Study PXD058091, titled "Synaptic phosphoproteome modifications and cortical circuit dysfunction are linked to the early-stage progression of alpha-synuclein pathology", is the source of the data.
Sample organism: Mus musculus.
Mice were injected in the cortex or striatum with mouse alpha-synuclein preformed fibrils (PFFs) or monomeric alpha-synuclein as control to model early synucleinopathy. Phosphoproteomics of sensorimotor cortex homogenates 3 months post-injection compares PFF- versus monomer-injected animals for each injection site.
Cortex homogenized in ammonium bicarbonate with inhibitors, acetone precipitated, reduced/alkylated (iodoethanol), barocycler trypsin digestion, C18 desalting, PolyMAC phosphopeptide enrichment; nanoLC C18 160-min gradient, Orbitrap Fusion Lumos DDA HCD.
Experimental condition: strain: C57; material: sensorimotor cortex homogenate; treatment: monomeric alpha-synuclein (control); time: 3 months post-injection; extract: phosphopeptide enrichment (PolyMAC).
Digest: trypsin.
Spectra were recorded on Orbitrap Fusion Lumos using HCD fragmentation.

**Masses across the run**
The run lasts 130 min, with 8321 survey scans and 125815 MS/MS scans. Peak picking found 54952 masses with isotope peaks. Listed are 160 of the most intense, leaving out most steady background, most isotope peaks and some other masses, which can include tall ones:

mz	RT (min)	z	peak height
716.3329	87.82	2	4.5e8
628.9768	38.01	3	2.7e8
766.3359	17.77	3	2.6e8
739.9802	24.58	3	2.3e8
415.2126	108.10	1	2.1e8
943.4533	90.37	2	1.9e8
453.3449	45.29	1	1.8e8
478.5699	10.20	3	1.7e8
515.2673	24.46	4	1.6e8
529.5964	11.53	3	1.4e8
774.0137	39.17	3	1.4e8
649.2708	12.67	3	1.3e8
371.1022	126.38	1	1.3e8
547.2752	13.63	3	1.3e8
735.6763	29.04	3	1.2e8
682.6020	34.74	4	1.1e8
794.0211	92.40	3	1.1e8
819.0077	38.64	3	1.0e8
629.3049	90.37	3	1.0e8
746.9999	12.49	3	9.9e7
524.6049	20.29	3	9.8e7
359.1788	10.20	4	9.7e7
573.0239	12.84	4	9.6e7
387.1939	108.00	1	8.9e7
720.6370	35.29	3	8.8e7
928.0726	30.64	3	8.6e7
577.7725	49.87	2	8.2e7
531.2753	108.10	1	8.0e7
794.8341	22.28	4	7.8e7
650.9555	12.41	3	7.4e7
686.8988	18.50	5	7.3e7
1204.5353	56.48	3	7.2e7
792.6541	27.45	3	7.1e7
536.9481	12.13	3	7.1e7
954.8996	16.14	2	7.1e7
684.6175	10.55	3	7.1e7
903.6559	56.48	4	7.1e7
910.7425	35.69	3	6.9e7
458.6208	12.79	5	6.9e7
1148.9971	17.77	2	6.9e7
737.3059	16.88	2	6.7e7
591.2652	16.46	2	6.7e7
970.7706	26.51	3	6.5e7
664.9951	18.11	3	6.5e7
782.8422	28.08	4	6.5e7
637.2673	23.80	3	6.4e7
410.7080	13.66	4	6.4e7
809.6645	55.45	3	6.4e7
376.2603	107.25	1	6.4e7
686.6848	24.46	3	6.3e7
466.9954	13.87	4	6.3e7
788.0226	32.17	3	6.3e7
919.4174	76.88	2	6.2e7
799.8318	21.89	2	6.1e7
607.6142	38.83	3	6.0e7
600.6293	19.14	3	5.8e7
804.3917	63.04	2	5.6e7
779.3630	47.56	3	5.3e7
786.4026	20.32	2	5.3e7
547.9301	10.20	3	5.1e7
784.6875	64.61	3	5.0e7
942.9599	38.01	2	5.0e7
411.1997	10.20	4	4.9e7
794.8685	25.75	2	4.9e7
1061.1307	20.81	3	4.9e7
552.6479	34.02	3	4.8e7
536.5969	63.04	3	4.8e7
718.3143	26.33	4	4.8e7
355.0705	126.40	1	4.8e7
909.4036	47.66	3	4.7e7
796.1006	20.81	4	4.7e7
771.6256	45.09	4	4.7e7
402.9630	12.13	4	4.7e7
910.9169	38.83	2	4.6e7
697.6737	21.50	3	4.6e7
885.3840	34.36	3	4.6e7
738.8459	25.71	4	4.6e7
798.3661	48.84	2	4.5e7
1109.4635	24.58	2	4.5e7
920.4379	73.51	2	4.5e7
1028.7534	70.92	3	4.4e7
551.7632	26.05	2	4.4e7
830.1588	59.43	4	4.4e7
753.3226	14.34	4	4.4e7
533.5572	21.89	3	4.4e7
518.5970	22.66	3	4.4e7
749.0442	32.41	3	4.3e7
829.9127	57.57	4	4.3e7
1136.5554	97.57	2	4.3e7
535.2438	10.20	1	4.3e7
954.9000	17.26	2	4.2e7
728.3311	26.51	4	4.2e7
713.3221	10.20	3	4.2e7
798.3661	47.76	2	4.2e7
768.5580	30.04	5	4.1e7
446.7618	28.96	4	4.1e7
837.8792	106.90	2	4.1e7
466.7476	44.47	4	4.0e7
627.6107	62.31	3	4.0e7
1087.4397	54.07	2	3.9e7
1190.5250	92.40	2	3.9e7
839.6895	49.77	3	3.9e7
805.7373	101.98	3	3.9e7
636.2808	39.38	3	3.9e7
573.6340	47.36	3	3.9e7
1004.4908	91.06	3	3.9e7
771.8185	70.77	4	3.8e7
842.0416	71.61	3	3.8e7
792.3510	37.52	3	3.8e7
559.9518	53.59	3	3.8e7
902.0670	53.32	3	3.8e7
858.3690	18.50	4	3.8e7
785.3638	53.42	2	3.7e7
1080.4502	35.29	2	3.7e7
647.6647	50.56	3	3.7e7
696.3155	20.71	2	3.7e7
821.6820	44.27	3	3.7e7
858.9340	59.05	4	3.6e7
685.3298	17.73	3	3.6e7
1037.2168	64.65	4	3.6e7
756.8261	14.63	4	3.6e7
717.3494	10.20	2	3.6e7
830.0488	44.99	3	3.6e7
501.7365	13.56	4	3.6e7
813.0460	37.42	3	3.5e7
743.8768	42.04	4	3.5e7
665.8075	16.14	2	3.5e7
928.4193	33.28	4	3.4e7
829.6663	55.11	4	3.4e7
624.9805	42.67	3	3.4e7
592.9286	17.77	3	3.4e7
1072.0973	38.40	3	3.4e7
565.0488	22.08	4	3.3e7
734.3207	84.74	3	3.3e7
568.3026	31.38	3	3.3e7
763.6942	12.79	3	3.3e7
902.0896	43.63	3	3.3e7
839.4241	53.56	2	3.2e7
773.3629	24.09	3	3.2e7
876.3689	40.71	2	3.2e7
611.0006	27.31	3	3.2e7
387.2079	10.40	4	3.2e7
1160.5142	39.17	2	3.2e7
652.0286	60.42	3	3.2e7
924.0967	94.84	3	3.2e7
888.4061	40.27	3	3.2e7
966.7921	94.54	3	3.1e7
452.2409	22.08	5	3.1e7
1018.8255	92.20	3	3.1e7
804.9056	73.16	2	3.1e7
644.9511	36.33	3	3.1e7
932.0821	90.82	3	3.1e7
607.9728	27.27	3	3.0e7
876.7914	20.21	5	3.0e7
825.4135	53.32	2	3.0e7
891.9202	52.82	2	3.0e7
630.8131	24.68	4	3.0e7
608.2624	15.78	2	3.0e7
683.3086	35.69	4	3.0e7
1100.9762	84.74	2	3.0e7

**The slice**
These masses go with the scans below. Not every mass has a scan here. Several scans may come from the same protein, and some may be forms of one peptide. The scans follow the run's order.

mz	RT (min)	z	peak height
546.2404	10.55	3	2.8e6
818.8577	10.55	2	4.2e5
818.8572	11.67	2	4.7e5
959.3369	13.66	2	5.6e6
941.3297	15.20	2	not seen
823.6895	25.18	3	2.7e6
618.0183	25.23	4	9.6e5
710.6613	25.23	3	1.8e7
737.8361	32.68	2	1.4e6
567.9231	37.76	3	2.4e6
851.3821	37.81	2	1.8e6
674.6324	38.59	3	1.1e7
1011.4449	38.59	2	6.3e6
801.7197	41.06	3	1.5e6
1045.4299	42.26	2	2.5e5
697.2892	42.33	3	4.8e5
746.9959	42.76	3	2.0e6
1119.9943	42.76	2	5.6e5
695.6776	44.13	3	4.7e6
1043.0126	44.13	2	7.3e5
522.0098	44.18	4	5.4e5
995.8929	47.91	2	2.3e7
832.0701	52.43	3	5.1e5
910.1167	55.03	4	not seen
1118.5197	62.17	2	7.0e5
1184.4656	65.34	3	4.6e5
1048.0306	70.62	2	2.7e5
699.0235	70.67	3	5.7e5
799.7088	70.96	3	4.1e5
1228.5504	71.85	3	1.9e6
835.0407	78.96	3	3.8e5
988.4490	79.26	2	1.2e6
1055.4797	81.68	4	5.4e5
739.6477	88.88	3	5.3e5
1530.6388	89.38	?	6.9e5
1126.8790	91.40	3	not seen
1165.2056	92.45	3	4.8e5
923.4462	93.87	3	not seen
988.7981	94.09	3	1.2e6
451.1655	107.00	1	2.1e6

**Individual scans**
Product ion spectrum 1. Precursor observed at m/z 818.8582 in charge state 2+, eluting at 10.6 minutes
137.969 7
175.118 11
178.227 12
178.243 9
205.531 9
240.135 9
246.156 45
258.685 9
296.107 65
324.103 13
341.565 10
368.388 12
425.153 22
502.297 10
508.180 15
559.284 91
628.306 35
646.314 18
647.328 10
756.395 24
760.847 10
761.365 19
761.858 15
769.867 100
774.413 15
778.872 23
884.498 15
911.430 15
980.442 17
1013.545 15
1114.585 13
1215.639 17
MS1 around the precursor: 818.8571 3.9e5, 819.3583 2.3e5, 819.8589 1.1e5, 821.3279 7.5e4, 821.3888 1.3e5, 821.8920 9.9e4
Fragment ions: y1 = 175.118, y2 = 246.156, a2 = 296.107, b2 = 324.103, b3 = 425.153, b4-18 = 508.180, y5 = 559.284, y6-98 = 628.306, y7-98 = 756.395, prec-98(2+) = 769.867, y8-98 = 884.498, b7 = 911.430, b8-98 = 980.442, y9-98 = 1013.545, y10-98 = 1114.585, y11-98 = 1215.639
Assignment: C(cam)YTTEKKS(ph)PSEAR
Match confidence: confident
From: Microtubule-associated protein 1B (Map1b, P14873)

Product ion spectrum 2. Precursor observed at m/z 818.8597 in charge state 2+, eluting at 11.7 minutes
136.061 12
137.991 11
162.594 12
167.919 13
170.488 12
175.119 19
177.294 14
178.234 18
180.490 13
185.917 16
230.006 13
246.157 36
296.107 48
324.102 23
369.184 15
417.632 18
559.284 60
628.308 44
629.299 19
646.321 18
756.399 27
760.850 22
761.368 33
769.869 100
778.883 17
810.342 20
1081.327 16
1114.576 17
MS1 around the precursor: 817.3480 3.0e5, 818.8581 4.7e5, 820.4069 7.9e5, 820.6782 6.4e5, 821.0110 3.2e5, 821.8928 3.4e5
The same precursor as scan 1. Recurring here: that scan's b2, y1, y2 and y5.
Fragment ions: y1 = 175.119, y2 = 246.157, a2 = 296.107, b2 = 324.102, y5 = 559.284, y6-98 = 628.308, y7-98 = 756.399, prec-98(2+) = 769.869, prec-17(2+) = 810.342, y10-98 = 1114.576
Assignment: C(cam)YTTEKKS(ph)PSEAR
Match confidence: confident
From: Microtubule-associated protein 1B (Map1b, P14873)

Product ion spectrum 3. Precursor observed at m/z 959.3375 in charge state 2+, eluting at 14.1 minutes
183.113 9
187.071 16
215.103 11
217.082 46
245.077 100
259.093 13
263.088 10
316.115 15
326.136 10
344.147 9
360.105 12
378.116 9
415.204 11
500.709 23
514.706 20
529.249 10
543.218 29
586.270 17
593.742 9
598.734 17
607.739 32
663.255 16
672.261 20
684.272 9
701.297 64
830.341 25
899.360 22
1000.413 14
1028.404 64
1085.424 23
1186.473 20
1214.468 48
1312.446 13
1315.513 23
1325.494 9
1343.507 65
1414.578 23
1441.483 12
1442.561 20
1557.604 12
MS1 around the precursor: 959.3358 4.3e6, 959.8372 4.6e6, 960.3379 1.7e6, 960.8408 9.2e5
Fragment ions: int EG = 187.071, int VD = 215.103, y2-18 = 245.077, int EE = 259.093, y2 = 263.088, int EGE = 316.115, int EVD-18 = 326.136, int EVD = 344.147, y3-18 = 360.105, y3 = 378.116, b5 = 415.204, b12-98(2+) = 514.706, b7 = 529.249, b13-98(2+) = 543.218, b8 = 586.270, b14-98(2+) = 607.739, b15-98(2+) = 672.261, b9-17 = 684.272, b9 = 701.297, b10 = 830.341, b11-98 = 899.360, b12-98 = 1028.404, b13-98 = 1085.424, b14-98 = 1214.468, b14 = 1312.446, b15-98 = 1343.507, b15 = 1441.483, b17-98 = 1557.604
Assignment: RGGGSGGGDES(ph)EGEEVDED
Match confidence: confident
From: Transcriptional regulator protein Pur-beta (Purb, O35295)

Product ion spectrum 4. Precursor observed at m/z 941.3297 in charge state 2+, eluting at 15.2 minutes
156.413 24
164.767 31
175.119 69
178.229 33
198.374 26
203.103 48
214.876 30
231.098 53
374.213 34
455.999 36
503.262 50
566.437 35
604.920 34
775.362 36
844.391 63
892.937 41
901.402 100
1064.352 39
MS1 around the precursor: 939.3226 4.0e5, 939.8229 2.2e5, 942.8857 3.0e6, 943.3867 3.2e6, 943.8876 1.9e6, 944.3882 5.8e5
Fragment ions: y1 = 175.119, a2 = 203.103, b2 = 231.098, y3 = 374.213, y4 = 503.262, y7 = 844.391, y8 = 901.402
Assignment: TEADS(ph)TS(ph)EGPEDEAQR
Match confidence: unlikely
Next best: TEADS(ph)T(ph)SEGPEDEAQR (unlikely); TEADST(ph)S(ph)EGPEDEAQR (unlikely)
Localization is not certain.
From: Inverted formin-2 (Inf2, Q0GNC1)

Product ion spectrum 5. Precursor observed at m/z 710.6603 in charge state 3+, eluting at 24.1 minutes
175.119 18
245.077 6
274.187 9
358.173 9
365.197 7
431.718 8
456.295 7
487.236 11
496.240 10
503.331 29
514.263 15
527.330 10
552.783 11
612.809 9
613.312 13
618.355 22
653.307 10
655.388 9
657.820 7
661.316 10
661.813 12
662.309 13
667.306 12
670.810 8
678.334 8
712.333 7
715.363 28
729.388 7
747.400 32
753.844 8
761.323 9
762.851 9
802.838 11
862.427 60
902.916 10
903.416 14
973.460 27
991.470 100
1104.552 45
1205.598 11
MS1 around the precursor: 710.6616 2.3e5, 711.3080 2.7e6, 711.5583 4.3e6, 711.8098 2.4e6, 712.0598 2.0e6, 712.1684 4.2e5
Fragment ions: y1 = 175.119, y8-18(2+) = 487.236, y8(2+) = 496.240, y9(2+) = 552.783, y11-18(2+) = 657.820, b13-98(2+) = 661.316, b13-98(2+)+i = 661.813, b13-98(2+)+2i = 662.309, y12(2+) = 715.363, y8-18 = 973.460, y8 = 991.470, y9 = 1104.552
Assignment: KDSTST(ph)PNNLPPSMM(ox)TRR with an M+1 precursor
Match confidence: unlikely
Next best: KDSTST(ph)PNNLPPSM(ox)MTRR with an M+1 precursor (unlikely); KDS(ph)TSTPNNLPPSM(ox)MTRR with an M+1 precursor (unlikely); KDSTS(ph)TPNNLPPSM(ox)MTRR with an M+1 precursor (unlikely)
Localization is not certain.
From: MAP/microtubule affinity-regulating kinase 4 (Mark4, Q8CIP4), if the peptide is right

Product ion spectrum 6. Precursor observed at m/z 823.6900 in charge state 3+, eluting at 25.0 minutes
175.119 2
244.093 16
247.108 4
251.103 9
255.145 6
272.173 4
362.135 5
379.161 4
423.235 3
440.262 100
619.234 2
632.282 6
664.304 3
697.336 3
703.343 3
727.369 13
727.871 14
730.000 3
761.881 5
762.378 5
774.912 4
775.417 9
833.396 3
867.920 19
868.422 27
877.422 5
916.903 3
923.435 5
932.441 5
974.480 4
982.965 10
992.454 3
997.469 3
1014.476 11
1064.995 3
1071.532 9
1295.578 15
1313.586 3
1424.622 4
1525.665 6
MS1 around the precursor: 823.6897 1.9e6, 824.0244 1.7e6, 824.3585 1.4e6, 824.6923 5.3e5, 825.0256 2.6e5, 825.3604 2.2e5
Fragment ions: y1 = 175.119, b3 = 244.093, y2-17 = 255.145, y2 = 272.173, y4-17 = 423.235, y4 = 440.262, b6-18 = 619.234, y14(2+) = 727.369, y14(2+)+i = 727.871, y15-98(2+) = 761.881, y15-98(2+)+i = 762.378, y17-98(2+) = 867.920, y17-98(2+)+i = 868.422, y9 = 877.422, y17(2+) = 916.903, y18-98(2+) = 932.441, y10 = 974.480, y19-98(2+) = 982.965, y11 = 1071.532
Assignment: GADYTEPDS(ph)PREPPGGAHDPAPR
Match confidence: confident
From: Voltage-dependent P/Q-type calcium channel subunit alpha-1A (Cacna1a, P97445)

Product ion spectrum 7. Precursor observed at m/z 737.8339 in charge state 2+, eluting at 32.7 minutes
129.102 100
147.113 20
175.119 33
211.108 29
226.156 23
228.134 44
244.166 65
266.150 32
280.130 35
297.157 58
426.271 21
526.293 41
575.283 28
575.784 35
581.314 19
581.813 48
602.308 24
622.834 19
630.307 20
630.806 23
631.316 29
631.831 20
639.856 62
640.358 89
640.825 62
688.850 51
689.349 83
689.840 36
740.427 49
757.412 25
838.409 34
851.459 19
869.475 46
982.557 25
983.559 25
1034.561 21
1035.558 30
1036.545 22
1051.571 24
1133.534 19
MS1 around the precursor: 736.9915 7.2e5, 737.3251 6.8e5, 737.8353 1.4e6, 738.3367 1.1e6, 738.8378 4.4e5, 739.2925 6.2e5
Fragment ions: y1-18 = 129.102, y1 = 147.113, b2-17 = 211.108, y2-18 = 226.156, b2 = 228.134, y2 = 244.166, b3-98 = 297.157, y4-98 = 426.271, y10-98(2+) = 575.283, y10-98(2+)+i = 575.784, prec-98(2+) = 688.850, prec-98(2+)+i = 689.349, y7-98 = 740.427, y7 = 838.409, y8-98 = 869.475, y9-98 = 982.557, y9-98+i = 983.559, b10-98 = 1133.534
Assignment: VQS(ph)LEGEKLS(ph)PK
Match confidence: confident
From: Microtubule-associated protein 1B (Map1b, P14873)

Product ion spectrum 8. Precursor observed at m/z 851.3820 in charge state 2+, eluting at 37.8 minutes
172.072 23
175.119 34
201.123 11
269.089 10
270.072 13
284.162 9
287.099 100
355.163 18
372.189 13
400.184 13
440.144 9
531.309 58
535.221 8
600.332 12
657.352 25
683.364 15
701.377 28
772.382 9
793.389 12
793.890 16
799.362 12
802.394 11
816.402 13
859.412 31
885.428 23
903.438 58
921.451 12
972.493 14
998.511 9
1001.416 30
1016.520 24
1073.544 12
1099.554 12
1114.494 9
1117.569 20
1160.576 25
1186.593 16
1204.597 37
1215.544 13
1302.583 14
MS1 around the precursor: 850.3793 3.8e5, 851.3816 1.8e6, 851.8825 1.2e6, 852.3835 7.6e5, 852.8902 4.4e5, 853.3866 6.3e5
Fragment ions: b2 = 172.072, y1 = 175.119, int LS = 201.123, b3-18 = 269.089, b3-17 = 270.072, b3 = 287.099, a4 = 372.189, b4 = 400.184, y4 = 531.309, y5-98 = 600.332, y6-98 = 701.377, y6 = 799.362, prec-98(2+) = 802.394, y7-98 = 816.402, y8-98 = 903.438, y8 = 1001.416, y9-98 = 1016.520, y9 = 1114.494, y10-98 = 1117.569, y11-98 = 1204.597, y10 = 1215.544, y11 = 1302.583
Assignment: GNDLSTISDTS(ph)PMKR
Match confidence: confident
From: Voltage-dependent P/Q-type calcium channel subunit alpha-1A (Cacna1a, P97445)

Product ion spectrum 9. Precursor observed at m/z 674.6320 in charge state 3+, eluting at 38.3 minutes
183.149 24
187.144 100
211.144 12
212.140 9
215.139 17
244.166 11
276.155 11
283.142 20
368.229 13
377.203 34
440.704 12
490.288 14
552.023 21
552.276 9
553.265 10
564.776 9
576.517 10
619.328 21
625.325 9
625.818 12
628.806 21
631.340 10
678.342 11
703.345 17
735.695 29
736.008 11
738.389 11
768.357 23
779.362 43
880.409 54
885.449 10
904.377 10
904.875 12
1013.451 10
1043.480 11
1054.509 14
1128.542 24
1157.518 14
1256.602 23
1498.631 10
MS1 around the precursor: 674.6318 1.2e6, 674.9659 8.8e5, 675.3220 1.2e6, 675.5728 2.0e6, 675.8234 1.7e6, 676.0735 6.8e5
Fragment ions: a2 = 187.144, b2 = 215.139, y2 = 276.155, y3 = 377.203, y7(2+) = 440.704, y4 = 490.288, y5 = 619.328, y6 = 779.362, y7 = 880.409, y15(2+) = 904.377, y15(2+)+i = 904.875, y8 = 1043.480, y10 = 1157.518, y13 = 1498.631
Assignment: TIKT(ph)PEDGGYTC(cam)EITEK
Match confidence: probable
From: Microtubule-associated protein 1B (Map1b, P14873)

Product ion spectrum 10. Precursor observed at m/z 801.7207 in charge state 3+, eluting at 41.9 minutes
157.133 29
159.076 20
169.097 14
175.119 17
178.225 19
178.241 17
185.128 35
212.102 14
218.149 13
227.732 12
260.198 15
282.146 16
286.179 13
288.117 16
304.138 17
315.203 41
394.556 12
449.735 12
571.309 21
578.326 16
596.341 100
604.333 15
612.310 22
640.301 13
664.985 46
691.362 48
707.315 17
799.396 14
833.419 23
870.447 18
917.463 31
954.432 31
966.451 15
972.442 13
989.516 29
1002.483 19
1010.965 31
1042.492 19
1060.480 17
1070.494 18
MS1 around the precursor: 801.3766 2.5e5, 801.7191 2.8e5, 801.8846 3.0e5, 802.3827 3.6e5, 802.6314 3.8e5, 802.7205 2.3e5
Fragment ions: a2 = 157.133, b2 = 185.128, y2 = 218.149, int PPS = 282.146, b3 = 286.179, int TGE = 288.117, y3 = 315.203, y6-18 = 578.326, y6 = 596.341, y17-98(2+) = 833.419, y19-98(2+) = 917.463, y19(2+) = 966.451, y10 = 1070.494
Assignment: LATGEPASPHDSLGHS(ph)GLPPSPAK
Match confidence: possible
Next best: LATGEPAS(ph)PHDSLGHSGLPPSPAK (unlikely); LATGEPASPHDS(ph)LGHSGLPPSPAK (unlikely)
Localization is not certain.
From: Voltage-dependent P/Q-type calcium channel subunit alpha-1A (Cacna1a, P97445)

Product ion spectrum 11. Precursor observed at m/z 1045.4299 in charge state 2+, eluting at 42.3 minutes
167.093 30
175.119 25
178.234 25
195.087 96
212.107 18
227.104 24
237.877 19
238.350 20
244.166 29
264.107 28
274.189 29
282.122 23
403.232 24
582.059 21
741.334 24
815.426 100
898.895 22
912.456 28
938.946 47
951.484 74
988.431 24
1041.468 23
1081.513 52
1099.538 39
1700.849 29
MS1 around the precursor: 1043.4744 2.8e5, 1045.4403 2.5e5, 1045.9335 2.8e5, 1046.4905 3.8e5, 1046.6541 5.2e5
Fragment ions: a2 = 167.093, y1 = 175.119, b2 = 195.087, b3-18 = 264.107, y2 = 274.189, b3 = 282.122, y3 = 403.232, y7 = 815.426, y10-98 = 1099.538
Assignment: GHSETS(ph)TLSS(ph)QPSIDEVR
Match confidence: unlikely
Next best: GHSETS(ph)TLS(ph)SQPSIDEVR (unlikely); GHSETST(ph)LSS(ph)QPSIDEVR (unlikely); GHSET(ph)STLSS(ph)QPSIDEVR (unlikely)
Localization is not certain.
From: RIKEN cDNA D430041D05 gene (D430041D05Rik, A0A2R8VKG2), if the peptide is right

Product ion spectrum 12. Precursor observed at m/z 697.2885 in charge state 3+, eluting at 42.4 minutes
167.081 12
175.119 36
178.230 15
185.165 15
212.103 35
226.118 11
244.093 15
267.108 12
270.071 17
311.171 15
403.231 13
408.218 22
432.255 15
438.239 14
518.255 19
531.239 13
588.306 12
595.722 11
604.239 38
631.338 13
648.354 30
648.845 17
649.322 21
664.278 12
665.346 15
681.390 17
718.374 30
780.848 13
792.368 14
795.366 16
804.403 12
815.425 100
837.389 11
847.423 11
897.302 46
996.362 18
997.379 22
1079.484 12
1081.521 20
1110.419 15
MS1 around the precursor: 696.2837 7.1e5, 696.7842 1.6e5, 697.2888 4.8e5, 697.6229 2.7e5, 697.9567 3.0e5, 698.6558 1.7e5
Fragment ions: y1 = 175.119, y3 = 403.231, y7(2+) = 408.218, y4 = 518.255, y5 = 631.338, y6 = 718.374, b8-98 = 795.366, y7 = 815.425
Assignment: GHSETS(ph)TLS(ph)SQPSIDEVR
Match confidence: unlikely
Next best: GHS(ph)ETSTLS(ph)SQPSIDEVR (unlikely); GHSETS(ph)TLSS(ph)QPSIDEVR (unlikely); GHS(ph)ETSTLSS(ph)QPSIDEVR (unlikely)
Localization is not certain.
From: RIKEN cDNA D430041D05 gene (D430041D05Rik, A0A2R8VKG2), if the peptide is right

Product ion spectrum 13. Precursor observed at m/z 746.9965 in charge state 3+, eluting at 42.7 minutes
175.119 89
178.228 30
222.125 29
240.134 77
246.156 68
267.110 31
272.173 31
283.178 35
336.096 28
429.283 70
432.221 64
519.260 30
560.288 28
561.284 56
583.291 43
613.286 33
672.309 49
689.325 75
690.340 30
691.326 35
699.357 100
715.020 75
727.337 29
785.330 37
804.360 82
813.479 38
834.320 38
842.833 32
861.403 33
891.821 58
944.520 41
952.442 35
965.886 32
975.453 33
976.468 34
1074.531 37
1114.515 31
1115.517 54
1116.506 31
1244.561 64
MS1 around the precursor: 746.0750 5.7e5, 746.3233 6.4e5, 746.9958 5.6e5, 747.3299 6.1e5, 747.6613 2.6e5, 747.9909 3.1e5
Fragment ions: y1 = 175.119, b2-18 = 222.125, b2 = 240.134, y2 = 246.156, y4 = 432.221, y5 = 560.288, y6 = 689.325, y7 = 804.360, y11-98 = 1114.515
Assignment: (pyro)-QKGSYLTHEAS(ph)GLDEQGEAR
Match confidence: likely
From: Cell adhesion molecule 4 (Cadm4, Q8R464), if the peptide is right

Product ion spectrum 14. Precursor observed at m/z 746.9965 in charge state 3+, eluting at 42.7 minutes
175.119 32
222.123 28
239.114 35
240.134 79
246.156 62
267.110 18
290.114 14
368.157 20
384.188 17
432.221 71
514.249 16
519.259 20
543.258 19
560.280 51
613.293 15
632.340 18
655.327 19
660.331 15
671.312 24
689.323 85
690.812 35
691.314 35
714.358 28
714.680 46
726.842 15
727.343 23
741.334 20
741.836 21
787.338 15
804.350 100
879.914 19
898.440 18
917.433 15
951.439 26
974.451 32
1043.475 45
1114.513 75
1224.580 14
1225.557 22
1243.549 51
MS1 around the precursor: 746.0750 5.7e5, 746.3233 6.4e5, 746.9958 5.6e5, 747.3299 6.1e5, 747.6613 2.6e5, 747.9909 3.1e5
Fragment ions: y1 = 175.119, b2-18 = 222.123, int TH = 239.114, b2 = 240.134, y2 = 246.156, int HE = 267.110, int THE = 368.157, b4 = 384.188, y4 = 432.221, b9(2+) = 514.249, y5-17 = 543.258, y5 = 560.280, a6 = 632.340, b6 = 660.331, y6-18 = 671.312, y6 = 689.323, y13-98(2+) = 690.812, y13-98(2+)+i = 691.314, b14-98(2+) = 726.842, b14-98(2+)+i = 727.343, y14-98(2+) = 741.334, y14-98(2+)+i = 741.836, y7 = 804.350, b8 = 898.440, y8 = 917.433, y18-98(2+) = 951.439, y9 = 974.451, y10-98 = 1043.475, y11-98 = 1114.513, y12-98 = 1243.549
Assignment: (pyro)-QKGSYLTHEAS(ph)GLDEQGEAR
Match confidence: confident
From: Cell adhesion molecule 4 (Cadm4, Q8R464)

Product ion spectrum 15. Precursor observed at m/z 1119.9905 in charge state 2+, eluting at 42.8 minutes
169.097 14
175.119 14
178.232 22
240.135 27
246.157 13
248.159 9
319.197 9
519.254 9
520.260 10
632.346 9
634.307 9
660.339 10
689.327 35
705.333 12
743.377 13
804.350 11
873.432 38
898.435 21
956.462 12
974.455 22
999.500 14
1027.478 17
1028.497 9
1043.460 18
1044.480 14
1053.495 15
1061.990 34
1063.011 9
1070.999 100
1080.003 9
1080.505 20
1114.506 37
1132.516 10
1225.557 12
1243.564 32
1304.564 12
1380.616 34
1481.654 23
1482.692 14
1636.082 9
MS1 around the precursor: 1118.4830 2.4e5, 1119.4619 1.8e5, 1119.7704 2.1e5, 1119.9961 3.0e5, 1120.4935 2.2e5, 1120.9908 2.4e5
The same neutral mass as scan 14, at another charge and at about the same time. Shared peaks include that scan's b2, b6, b8, y1, y2, y6, y7 and y9.
Fragment ions: y1 = 175.119, b2 = 240.135, y2 = 246.157, a6 = 632.346, b6 = 660.339, y6 = 689.327, b7-18 = 743.377, y7 = 804.350, b8 = 898.435, y9 = 974.455, b9 = 1027.478, prec-98(2+) = 1070.999, b10-18 = 1080.505, y11-98 = 1114.506, y12-98 = 1243.564, y13-98 = 1380.616, y14-98 = 1481.654
Assignment: (pyro)-QKGSYLTHEAS(ph)GLDEQGEAR
Match confidence: confident
From: Cell adhesion molecule 4 (Cadm4, Q8R464)

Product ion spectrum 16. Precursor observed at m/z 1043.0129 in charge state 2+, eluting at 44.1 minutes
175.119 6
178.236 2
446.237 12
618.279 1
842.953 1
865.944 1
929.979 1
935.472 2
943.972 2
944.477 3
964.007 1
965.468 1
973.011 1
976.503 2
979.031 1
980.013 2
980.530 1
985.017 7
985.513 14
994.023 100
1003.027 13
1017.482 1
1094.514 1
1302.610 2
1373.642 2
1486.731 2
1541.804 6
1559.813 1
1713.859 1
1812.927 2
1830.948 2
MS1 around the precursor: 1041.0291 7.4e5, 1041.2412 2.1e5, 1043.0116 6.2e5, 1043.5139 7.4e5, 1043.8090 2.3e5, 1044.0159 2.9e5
Fragment ions: y1 = 175.119, y4 = 446.237, y6 = 618.279, y16-98(2+) = 865.944, y17-98(2+) = 929.979, y9 = 965.468, prec-98(2+) = 994.023, y10 = 1094.514, b14-98 = 1541.804, b17-98 = 1812.927
Assignment: KQNLLAS(ph)REALYGDAAER
Match confidence: probable
From: Voltage-dependent P/Q-type calcium channel subunit alpha-1A (Cacna1a, P97445)

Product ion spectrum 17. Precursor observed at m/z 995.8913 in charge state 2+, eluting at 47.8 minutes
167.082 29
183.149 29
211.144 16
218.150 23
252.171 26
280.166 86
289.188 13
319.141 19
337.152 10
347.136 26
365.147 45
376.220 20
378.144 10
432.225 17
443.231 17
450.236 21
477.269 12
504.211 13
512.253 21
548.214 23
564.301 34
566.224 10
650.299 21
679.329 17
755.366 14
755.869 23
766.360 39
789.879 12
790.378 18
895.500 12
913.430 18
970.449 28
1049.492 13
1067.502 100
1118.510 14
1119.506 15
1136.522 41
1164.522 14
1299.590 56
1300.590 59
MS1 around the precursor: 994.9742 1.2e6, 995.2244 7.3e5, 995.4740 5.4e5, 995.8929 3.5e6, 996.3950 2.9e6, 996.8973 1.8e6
Fragment ions: int PL-28 = 183.149, int PL = 211.144, y2 = 218.150, y3 = 289.188, y4 = 376.220, int S(ph)PL = 378.144, y5 = 477.269, int PGFSD = 504.211, y6 = 564.301, y13-98(2+) = 650.299, y7 = 679.329, y15-98(2+) = 755.366, y15-98(2+)+i = 755.869, y8 = 766.360, y9 = 913.430, y10 = 970.449, y11-18 = 1049.492, y11 = 1067.502, y12-98 = 1136.522, y13-98 = 1299.590, y13-98+i = 1300.590
Assignment: ESS(ph)PLYS(ph)PGFSDSTSAAK
Match confidence: likely
Next best: ES(ph)SPLYS(ph)PGFSDSTSAAK (unlikely)
Localization is not certain.
From: Microtubule-associated protein 1B (Map1b, P14873)

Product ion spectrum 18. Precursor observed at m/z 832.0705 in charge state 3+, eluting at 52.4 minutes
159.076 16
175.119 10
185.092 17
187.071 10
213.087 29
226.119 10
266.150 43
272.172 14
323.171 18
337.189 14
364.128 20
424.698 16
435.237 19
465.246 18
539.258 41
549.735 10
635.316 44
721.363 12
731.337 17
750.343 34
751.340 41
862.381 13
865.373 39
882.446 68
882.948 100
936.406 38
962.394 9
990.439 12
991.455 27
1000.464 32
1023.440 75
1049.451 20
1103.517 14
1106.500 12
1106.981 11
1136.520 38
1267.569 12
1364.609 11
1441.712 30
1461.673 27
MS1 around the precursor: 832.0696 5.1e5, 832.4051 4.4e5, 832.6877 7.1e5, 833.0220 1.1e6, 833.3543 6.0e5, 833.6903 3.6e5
Fragment ions: none made
Assignment: unidentified

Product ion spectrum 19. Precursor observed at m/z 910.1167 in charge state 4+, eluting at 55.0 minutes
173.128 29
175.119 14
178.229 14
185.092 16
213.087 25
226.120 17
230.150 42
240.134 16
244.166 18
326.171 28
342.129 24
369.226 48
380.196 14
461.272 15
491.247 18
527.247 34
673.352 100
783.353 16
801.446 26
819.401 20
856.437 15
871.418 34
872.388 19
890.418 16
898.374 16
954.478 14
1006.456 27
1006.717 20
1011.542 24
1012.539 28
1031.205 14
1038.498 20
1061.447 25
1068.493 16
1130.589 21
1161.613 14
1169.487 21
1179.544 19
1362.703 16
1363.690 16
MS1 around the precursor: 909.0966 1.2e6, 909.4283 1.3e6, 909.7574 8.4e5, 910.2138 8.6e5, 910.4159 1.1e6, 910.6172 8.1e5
Fragment ions: y4 = 491.247, y6 = 783.353, y7 = 898.374, y8 = 1061.447
Assignment: TPGDFNYAYQKPENAAGS(ph)PDEEDYDYESQEK
Match confidence: unlikely
Next best: T(ph)PGDFNYAYQKPENAAGSPDEEDYDYESQEK (unlikely); TPGDFNY(ph)AYQKPENAAGSPDEEDYDYESQEK (unlikely); TPGDFNYAY(ph)QKPENAAGSPDEEDYDYESQEK (unlikely)
Localization is not certain.
From: Microtubule-associated protein 1B (Map1b, P14873), if the peptide is right

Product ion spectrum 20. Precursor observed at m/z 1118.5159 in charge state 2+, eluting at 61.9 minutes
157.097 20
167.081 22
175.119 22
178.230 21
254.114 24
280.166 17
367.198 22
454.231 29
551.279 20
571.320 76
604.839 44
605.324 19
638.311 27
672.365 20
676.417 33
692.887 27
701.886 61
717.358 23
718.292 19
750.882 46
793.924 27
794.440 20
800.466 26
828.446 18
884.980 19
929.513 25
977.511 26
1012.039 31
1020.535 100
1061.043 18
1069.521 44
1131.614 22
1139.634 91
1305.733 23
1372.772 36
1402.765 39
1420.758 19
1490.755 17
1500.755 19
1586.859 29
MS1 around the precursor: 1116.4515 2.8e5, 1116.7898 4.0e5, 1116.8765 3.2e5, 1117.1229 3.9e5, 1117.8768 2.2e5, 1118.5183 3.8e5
Fragment ions: b2-98 = 167.081, y1 = 175.119, b3-98 = 254.114, b4-98 = 367.198, b5-98 = 454.231, b6-98 = 551.279, y5 = 571.320, y11-98(2+) = 604.839, b7-98 = 638.311, y6 = 672.365, y13-98(2+) = 701.886, b7-18 = 718.292, y13(2+) = 750.882, y15-98(2+) = 793.924, y7 = 800.466, y8 = 929.513, prec-98(2+) = 1069.521, y10 = 1139.634, y12-98 = 1305.733, y13-98 = 1402.765, y13 = 1500.755, y15-98 = 1586.859
Assignment: S(ph)PSLSPSPPS(ph)PIEKTPLGER
Match confidence: possible
Next best: SPSLS(ph)PSPPS(ph)PIEKTPLGER (unlikely); SPS(ph)LSPSPPS(ph)PIEKTPLGER (unlikely)
Localization is not certain.
From: Microtubule-associated protein 1B (Map1b, P14873)

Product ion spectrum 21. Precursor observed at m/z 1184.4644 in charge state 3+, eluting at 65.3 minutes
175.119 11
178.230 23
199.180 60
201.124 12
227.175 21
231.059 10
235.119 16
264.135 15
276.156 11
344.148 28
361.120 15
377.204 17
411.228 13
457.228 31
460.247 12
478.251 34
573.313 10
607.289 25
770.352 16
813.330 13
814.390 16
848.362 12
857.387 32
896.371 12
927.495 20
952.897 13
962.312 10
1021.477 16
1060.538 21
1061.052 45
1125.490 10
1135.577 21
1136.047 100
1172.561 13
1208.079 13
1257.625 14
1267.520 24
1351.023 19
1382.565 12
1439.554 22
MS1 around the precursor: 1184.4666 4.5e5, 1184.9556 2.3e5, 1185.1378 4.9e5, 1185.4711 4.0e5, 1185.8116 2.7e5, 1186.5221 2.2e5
Fragment ions: a2 = 199.180, b2 = 227.175, y2 = 276.156, y3 = 377.204, b4 = 457.228, y4-18 = 460.247, y4 = 478.251, y5 = 607.289, y6 = 770.352, y7 = 857.387, y17(2+) = 952.897, y10 = 1267.520, y11 = 1382.565, y12 = 1439.554
Assignment: LLDDIS(ph)N(deam)GYDDTEDGGHTLGDC(cam)SYSYETTEK
Match confidence: likely
From: Microtubule-associated protein 1B (Map1b, P14873), if the peptide is right

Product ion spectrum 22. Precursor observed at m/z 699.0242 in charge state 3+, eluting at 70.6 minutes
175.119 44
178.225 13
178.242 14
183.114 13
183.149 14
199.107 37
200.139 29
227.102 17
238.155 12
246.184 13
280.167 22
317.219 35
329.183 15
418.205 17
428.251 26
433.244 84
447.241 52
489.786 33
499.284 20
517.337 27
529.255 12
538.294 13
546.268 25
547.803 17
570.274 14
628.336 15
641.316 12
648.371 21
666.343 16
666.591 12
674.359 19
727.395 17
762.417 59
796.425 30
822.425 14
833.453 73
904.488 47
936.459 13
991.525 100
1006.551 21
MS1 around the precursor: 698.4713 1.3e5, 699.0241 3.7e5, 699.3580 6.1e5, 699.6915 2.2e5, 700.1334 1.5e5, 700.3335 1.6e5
Fragment ions: b2-17 = 183.114, b2 = 200.139, y2 = 246.184, y3 = 317.219, b3 = 329.183, b4 = 428.251, b9-98(2+) = 447.241, b5 = 499.284, y5 = 517.337, b6 = 628.336, y6 = 648.371, b7 = 727.395, y7 = 762.417, b8-98 = 796.425, y8 = 833.453, y9 = 904.488, y10 = 991.525, b10-98 = 1006.551
Assignment: AKEVAEVS(ph)PLSAANMSIAVK
Match confidence: confident
From: Voltage-dependent P/Q-type calcium channel subunit alpha-1A (Cacna1a, P97445)

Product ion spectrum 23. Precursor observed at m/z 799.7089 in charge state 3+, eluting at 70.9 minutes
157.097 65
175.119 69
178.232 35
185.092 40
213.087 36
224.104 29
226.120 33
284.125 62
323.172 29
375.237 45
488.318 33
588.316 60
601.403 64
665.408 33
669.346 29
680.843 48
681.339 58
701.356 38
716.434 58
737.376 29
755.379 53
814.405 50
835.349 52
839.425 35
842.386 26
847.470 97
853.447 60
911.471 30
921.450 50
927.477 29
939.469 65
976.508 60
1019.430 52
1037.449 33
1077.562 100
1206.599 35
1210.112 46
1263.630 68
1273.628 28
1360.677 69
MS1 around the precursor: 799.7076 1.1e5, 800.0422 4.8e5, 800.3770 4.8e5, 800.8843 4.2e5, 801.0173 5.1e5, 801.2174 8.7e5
Fragment ions: int SP-28 = 157.097, y1 = 175.119, int SP = 185.092, int PGE = 284.125, y3 = 375.237, y4 = 488.318, y5 = 601.403, y12(2+) = 680.843, y12(2+)+i = 681.339, y6 = 716.434, b7-98 = 755.379, b7-18 = 835.349, y7 = 847.470, y17-17(2+) = 921.450, b9-98 = 939.469, y8 = 976.508, b9-18 = 1019.430, b9 = 1037.449, y9 = 1077.562, y10 = 1206.599, y11 = 1263.630, y12 = 1360.677
Assignment: SRQS(ph)LNSPSPGETEMDLLVTR
Match confidence: possible
Next best: SRQSLNS(ph)PSPGETEMDLLVTR (unlikely); S(ph)RQSLNSPSPGETEMDLLVTR (unlikely)
Localization is not certain.
From: RIKEN cDNA D430041D05 gene (D430041D05Rik, A0A2R8VKG2)

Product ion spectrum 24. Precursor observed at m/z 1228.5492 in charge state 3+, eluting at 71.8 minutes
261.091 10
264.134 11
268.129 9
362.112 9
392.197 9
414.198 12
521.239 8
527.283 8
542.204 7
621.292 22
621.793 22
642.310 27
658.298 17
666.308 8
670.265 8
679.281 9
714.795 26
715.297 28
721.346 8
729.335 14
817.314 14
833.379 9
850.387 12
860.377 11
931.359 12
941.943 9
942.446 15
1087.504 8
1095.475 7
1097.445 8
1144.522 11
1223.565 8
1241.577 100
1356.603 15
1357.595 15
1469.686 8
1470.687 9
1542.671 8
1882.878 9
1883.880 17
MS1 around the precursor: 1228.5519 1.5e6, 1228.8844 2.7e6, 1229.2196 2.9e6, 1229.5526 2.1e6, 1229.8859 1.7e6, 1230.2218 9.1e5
Fragment ions: b2 = 261.091, int PPS(ph) = 362.112, y4 = 392.197, int PSTQ = 414.198, y5 = 521.239, int PSTQL = 527.283, y13(2+) = 621.292, y13(2+)+i = 621.793, int PSTQLD = 642.310, y6 = 658.298, y7 = 729.335, y8 = 860.377, y19(2+) = 941.943, y19(2+)+i = 942.446, y11 = 1087.504, y12 = 1144.522, y13-18 = 1223.565, y13 = 1241.577, y14 = 1356.603, y14+i = 1357.595, y15 = 1469.686, y15+i = 1470.687, y19 = 1882.878, y19+i = 1883.880
Assignment: MEPPS(ph)PTQEGGPSQNALPSTQLDPGGGLMAHEGGMK
Match confidence: likely
Next best: MEPPSPTQEGGPS(ph)QNALPSTQLDPGGGLMAHEGGMK (unlikely); MEPPSPT(ph)QEGGPSQNALPSTQLDPGGGLMAHEGGMK (unlikely)
Localization is not certain.
From: Voltage-dependent P/Q-type calcium channel subunit alpha-1A (Cacna1a, P97445)

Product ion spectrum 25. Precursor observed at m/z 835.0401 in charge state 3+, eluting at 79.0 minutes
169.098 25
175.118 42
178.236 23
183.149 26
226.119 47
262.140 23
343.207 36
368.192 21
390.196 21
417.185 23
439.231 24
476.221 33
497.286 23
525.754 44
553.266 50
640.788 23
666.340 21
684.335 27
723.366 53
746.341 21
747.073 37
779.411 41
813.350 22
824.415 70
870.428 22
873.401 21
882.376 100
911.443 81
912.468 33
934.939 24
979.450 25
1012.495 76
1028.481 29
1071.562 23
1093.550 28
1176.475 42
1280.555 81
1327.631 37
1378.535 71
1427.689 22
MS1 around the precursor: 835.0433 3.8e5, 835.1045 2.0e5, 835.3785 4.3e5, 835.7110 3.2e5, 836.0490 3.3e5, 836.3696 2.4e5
Fragment ions: y2 = 262.140, y3 = 390.196, y4 = 553.266, b12-98(2+) = 640.788, y5 = 666.340, y6 = 723.366, b7 = 813.350, y7 = 824.415, b8-98 = 882.376, y8 = 911.443, y17-18(2+) = 979.450, y9 = 1012.495, b10 = 1176.475, b12-98 = 1280.555, y12 = 1327.631, b12 = 1378.535
Assignment: (pyro)-QGFPDRES(ph)PVSDLTSTGLYQDK
Match confidence: confident
From: Microtubule-associated protein 1B (Map1b, P14873)

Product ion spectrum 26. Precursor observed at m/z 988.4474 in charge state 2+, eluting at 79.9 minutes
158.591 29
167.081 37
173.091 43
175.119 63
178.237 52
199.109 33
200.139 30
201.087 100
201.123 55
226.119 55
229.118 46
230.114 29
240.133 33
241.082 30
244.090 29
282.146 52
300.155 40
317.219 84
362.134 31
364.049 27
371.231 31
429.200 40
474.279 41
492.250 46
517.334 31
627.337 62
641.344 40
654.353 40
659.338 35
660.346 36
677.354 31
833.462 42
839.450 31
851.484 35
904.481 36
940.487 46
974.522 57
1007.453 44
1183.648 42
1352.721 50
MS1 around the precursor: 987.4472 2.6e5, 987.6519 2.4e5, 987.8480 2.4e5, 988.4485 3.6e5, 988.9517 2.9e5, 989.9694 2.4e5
Relative to scan 22, this peptide measures about 119.17 Da lighter. Recurring here: scan 22's y3, y5, y8 and y9.
Fragment ions: a2 = 201.123, b2 = 229.118, b3-18 = 282.146, b3 = 300.155, y3 = 317.219, int SIAV = 371.231, b4 = 429.200, y5 = 517.334, y8 = 833.462, y9 = 904.481, y12-98 = 1183.648
Assignment: EVAEVS(ph)PLS(ph)AANMSIAVK
Match confidence: probable
From: Voltage-dependent P/Q-type calcium channel subunit alpha-1A (Cacna1a, P97445)

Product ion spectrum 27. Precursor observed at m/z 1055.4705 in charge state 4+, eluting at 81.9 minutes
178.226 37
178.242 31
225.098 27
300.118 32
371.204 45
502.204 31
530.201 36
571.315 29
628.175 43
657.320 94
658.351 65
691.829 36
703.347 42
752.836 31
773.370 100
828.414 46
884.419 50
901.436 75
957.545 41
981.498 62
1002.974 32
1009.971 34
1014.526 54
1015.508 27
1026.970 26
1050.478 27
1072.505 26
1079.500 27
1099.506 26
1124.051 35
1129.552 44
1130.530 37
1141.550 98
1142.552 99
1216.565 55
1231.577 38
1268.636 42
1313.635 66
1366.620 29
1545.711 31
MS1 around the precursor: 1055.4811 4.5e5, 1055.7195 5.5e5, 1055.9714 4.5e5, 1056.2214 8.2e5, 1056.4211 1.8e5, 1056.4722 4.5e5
Fragment ions: int SH = 225.098, int PSD = 300.118, y3 = 371.204, y5 = 571.315, b5-17 = 628.175, y12(2+) = 657.320, y6 = 658.351, y13-98(2+) = 691.829, y7 = 773.370, y8-17 = 884.419, y8 = 901.436, y9 = 1014.526, y20-98(2+) = 1072.505, y10 = 1129.552, y11 = 1216.565, y12 = 1313.635, b13-17 = 1366.620, y14-98 = 1545.711
Assignment: QS(ph)PDHPTLGASVLHITENGPTEVDYS(ph)PSDIQDSSLSHK
Match confidence: possible
Next best: QSPDHPTLGAS(ph)VLHITENGPTEVDYS(ph)PSDIQDSSLSHK (unlikely); QSPDHPT(ph)LGASVLHITENGPTEVDYS(ph)PSDIQDSSLSHK (unlikely)
Localization is not certain.
From: Microtubule-associated protein 1B (Map1b, P14873), if the peptide is right

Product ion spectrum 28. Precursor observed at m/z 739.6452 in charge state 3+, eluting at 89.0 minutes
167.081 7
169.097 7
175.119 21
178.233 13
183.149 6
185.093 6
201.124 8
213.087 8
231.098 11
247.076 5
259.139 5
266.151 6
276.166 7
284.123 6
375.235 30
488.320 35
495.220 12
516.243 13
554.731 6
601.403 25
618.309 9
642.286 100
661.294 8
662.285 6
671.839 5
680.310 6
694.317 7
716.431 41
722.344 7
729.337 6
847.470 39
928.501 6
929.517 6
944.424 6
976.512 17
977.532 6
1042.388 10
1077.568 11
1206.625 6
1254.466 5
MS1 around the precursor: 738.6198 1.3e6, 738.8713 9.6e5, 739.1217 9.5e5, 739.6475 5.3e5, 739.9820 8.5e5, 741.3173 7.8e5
Fragment ions: y1 = 175.119, int SL = 201.124, int ET-18 = 213.087, int ET = 231.098, int MD = 247.076, y2-17 = 259.139, y2 = 276.166, int PGE = 284.123, y3 = 375.235, y4 = 488.320, b5-98 = 495.220, y5 = 601.403, y12-18(2+) = 671.839, y6 = 716.431, y7 = 847.470, y8 = 976.512, b10-98 = 1042.388, y9 = 1077.568
Assignment: (pyro)-QSLNS(ph)PS(ph)PGETEMDLLVTR
Match confidence: likely
Next best: (pyro)-QS(ph)LNSPS(ph)PGETEMDLLVTR (unlikely)
Localization is not certain.
From: RIKEN cDNA D430041D05 gene (D430041D05Rik, A0A2R8VKG2)

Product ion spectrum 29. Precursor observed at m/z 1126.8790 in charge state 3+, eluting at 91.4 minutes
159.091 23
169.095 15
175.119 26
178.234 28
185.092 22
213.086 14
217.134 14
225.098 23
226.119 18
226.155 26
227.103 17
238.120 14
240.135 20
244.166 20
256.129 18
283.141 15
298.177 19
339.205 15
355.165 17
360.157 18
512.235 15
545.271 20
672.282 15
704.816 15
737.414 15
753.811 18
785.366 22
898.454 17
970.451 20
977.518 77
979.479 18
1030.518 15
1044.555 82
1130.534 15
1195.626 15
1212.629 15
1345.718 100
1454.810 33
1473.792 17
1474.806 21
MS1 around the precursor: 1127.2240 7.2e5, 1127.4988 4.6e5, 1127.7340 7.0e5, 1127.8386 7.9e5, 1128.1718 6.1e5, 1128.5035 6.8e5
Fragment ions: y1 = 175.119, int PSA-18 = 238.120, int PSA = 256.129, y3-17 = 360.157, y5 = 545.271, y14(2+) = 737.414, y9 = 977.518, y13 = 1345.718
Assignment: AAADPFDTS(ph)SGS(ph)VQLIAIKPSALPVVHPASDR with an M+1 precursor
Match confidence: unlikely
Next best: AAADPFDTS(ph)S(ph)GSVQLIAIKPSALPVVHPASDR with an M+1 precursor (unlikely); AAADPFDTSS(ph)GS(ph)VQLIAIKPSALPVVHPASDR with an M+1 precursor (unlikely); AAADPFDT(ph)SSGS(ph)VQLIAIKPSALPVVHPASDR with an M+1 precursor (unlikely)
Localization is not certain.
From: RIKEN cDNA D430041D05 gene (D430041D05Rik, A0A2R8VKG2), if the peptide is right

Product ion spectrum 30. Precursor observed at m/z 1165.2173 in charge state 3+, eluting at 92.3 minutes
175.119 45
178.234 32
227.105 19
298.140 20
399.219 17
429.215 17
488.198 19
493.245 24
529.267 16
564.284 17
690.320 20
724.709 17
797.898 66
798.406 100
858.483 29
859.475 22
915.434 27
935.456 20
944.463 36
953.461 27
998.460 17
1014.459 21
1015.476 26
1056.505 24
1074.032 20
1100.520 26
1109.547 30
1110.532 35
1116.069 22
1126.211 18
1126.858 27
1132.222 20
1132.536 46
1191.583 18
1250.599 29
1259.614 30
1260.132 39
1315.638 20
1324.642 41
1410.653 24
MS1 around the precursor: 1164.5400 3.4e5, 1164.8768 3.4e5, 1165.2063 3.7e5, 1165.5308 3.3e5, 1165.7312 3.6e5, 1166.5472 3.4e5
Fragment ions: y1 = 175.119, b3-18 = 298.140, y8(2+) = 429.215, b5 = 488.198, y10(2+) = 493.245, y12(2+) = 564.284, y16(2+) = 797.898, y16(2+)+i = 798.406, b9 = 1014.459, y11 = 1056.505, y12-18 = 1109.547, y12-17 = 1110.532
Assignment: DSLGDFIEHYAQLGPSS(ph)PEQLAAGAEEGGGPRR with an M+2 precursor
Match confidence: likely
Next best: DSLGDFIEHYAQLGPS(ph)SPEQLAAGAEEGGGPRR with an M+2 precursor (unlikely)
Localization is not certain.
From: Transcriptional regulator protein Pur-beta (Purb, O35295)

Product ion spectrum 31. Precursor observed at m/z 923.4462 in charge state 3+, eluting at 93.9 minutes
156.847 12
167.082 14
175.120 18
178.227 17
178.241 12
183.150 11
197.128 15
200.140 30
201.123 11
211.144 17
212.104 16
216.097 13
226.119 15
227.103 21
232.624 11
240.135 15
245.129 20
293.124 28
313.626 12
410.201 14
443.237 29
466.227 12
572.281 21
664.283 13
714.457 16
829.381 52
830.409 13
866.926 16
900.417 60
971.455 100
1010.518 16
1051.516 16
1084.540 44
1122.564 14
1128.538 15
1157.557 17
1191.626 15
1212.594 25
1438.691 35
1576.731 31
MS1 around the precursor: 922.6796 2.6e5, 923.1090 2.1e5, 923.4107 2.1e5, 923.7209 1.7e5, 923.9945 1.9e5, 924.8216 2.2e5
Fragment ions: y1 = 175.120, int GGP = 212.104, int PE = 227.103, y5 = 443.237, y6 = 572.281, y9 = 829.381, y10 = 900.417, y11 = 971.455, y12 = 1084.540, y13 = 1212.594, y15 = 1438.691
Assignment: FIEHYAQLGPSSPEQLAAGAEEGGGPR
Match confidence: probable
From: Transcriptional regulator protein Pur-beta (Purb, O35295)

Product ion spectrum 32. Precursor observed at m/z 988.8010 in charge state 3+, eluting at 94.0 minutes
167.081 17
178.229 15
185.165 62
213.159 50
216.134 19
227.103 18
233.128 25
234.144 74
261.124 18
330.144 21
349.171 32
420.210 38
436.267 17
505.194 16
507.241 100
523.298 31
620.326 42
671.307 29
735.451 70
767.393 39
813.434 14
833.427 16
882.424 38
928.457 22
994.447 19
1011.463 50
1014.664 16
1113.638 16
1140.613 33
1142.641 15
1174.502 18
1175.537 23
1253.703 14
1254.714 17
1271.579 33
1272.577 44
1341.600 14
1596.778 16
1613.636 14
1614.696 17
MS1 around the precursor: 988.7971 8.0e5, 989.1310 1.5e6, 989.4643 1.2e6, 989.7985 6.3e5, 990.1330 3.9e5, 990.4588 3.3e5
Fragment ions: a2 = 185.165, b2 = 213.159, y2-18 = 216.134, int PY-28 = 233.128, y2 = 234.144, int PY = 261.124, y3 = 349.171, y4 = 420.210, int PYED = 505.194, y5 = 507.241, y6 = 620.326, b7-98 = 735.451, y7 = 767.393, b7 = 833.427, y8 = 882.424, y9 = 1011.463, b10 = 1140.613, b11 = 1253.703, b11+i = 1254.714, y11 = 1271.579, y11+i = 1272.577
Assignment: VLS(ph)PLRSPPLLGSES(ph)PYEDFLSADSK
Match confidence: possible
Next best: VLSPLRS(ph)PPLLGSES(ph)PYEDFLSADSK (possible); VLS(ph)PLRSPPLLGS(ph)ESPYEDFLSADSK (unlikely); VLSPLRS(ph)PPLLGS(ph)ESPYEDFLSADSK (unlikely)
Localization is not certain.
From: Microtubule-associated protein 1B (Map1b, P14873)

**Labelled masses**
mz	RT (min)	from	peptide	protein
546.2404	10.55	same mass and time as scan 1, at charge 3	C(cam)YTTEKKS(ph)PSEAR	Map1b
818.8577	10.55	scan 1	C(cam)YTTEKKS(ph)PSEAR	Map1b
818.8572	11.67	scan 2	C(cam)YTTEKKS(ph)PSEAR	Map1b
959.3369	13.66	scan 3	RGGGSGGGDES(ph)EGEEVDED	Purb
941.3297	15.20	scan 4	TEADS(ph)TS(ph)EGPEDEAQR (site uncertain)	Inf2
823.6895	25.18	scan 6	GADYTEPDS(ph)PREPPGGAHDPAPR	Cacna1a
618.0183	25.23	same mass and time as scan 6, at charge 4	GADYTEPDS(ph)PREPPGGAHDPAPR	Cacna1a
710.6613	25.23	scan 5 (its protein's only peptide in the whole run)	KDSTST(ph)PNNLPPSMM(ox)TRR with an M+1 precursor (only a guess)	Mark4, if the peptide is right (rests on one peptide)
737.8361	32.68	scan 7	VQS(ph)LEGEKLS(ph)PK	Map1b
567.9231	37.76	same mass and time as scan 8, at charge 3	GNDLSTISDTS(ph)PMKR	Cacna1a
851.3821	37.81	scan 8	GNDLSTISDTS(ph)PMKR	Cacna1a
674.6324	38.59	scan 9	TIKT(ph)PEDGGYTC(cam)EITEK	Map1b
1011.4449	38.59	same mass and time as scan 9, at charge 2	TIKT(ph)PEDGGYTC(cam)EITEK	Map1b
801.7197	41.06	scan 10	LATGEPASPHDSLGHS(ph)GLPPSPAK (site uncertain)	Cacna1a
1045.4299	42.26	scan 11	GHSETS(ph)TLSS(ph)QPSIDEVR (only a guess)	RIKEN cDNA D430041D05 gene (A0A2R8VKG2), if the peptide is right
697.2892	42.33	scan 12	GHSETS(ph)TLS(ph)SQPSIDEVR (only a guess)	RIKEN cDNA D430041D05 gene (A0A2R8VKG2), if the peptide is right
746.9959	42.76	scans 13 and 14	(pyro)-QKGSYLTHEAS(ph)GLDEQGEAR	Cadm4
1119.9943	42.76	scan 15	(pyro)-QKGSYLTHEAS(ph)GLDEQGEAR	Cadm4
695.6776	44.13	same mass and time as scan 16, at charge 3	KQNLLAS(ph)REALYGDAAER	Cacna1a
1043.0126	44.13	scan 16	KQNLLAS(ph)REALYGDAAER	Cacna1a
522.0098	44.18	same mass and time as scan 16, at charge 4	KQNLLAS(ph)REALYGDAAER	Cacna1a
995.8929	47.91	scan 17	ESS(ph)PLYS(ph)PGFSDSTSAAK (site uncertain)	Map1b
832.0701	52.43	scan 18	unlabelled	-
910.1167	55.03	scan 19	TPGDFNYAYQKPENAAGS(ph)PDEEDYDYESQEK (only a guess)	Map1b, if the peptide is right
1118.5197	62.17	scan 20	S(ph)PSLSPSPPS(ph)PIEKTPLGER (site uncertain)	Map1b
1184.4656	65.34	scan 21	LLDDIS(ph)N(deam)GYDDTEDGGHTLGDC(cam)SYSYETTEK (uncertain)	Map1b, if the peptide is right
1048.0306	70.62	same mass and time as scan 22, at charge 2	AKEVAEVS(ph)PLSAANMSIAVK	Cacna1a
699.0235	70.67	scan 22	AKEVAEVS(ph)PLSAANMSIAVK	Cacna1a
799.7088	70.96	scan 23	SRQS(ph)LNSPSPGETEMDLLVTR (site uncertain)	RIKEN cDNA D430041D05 gene (A0A2R8VKG2)
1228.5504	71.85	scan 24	MEPPS(ph)PTQEGGPSQNALPSTQLDPGGGLMAHEGGMK (site uncertain)	Cacna1a
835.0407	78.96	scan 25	(pyro)-QGFPDRES(ph)PVSDLTSTGLYQDK	Map1b
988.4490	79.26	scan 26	EVAEVS(ph)PLS(ph)AANMSIAVK	Cacna1a
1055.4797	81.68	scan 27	QS(ph)PDHPTLGASVLHITENGPTEVDYS(ph)PSDIQDSSLSHK (uncertain)	Map1b, if the peptide is right
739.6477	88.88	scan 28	(pyro)-QSLNS(ph)PS(ph)PGETEMDLLVTR (site uncertain)	RIKEN cDNA D430041D05 gene (A0A2R8VKG2)
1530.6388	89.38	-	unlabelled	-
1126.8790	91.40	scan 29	AAADPFDTS(ph)SGS(ph)VQLIAIKPSALPVVHPASDR with an M+1 precursor (only a guess)	RIKEN cDNA D430041D05 gene (A0A2R8VKG2), if the peptide is right
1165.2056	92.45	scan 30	DSLGDFIEHYAQLGPSS(ph)PEQLAAGAEEGGGPRR with an M+2 precursor (site uncertain)	Purb
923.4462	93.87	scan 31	FIEHYAQLGPSSPEQLAAGAEEGGGPR	Purb
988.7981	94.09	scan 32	VLS(ph)PLRSPPLLGSES(ph)PYEDFLSADSK (site uncertain)	Map1b
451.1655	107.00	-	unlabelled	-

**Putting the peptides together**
- Scans 1, 2, 7, 9, 17, 20, 25 and 32: 7 peptides of Microtubule-associated protein 1B (Map1b, P14873). These scans cover residues 1251-1270, 1389-1414, 1431-1452, 1766-1777, 1787-1804, 1925-1941 and 2061-2073 of its 2464 residues. Scans 19, 21 and 27 may belong here too.
- Scans 3, 30 and 31: 3 peptides of Transcriptional regulator protein Pur-beta (Purb, O35295). These scans cover residues 97-129 and 306-324 of its 324 residues.
- Scans 6, 8, 10, 16, 22, 24 and 26: 7 peptides of Voltage-dependent P/Q-type calcium channel subunit alpha-1A (Cacna1a, P97445). These scans cover residues 745-764, 786-803, 1031-1054, 1942-1977, 2061-2075 and 2295-2317 of its 2368 residues.
- Scans 23 and 28: 2 peptides of RIKEN cDNA D430041D05 gene (D430041D05Rik, A0A2R8VKG2). These scans cover residues 1723-1743 of its 2099 residues. Scans 11, 12 and 29 may belong here too.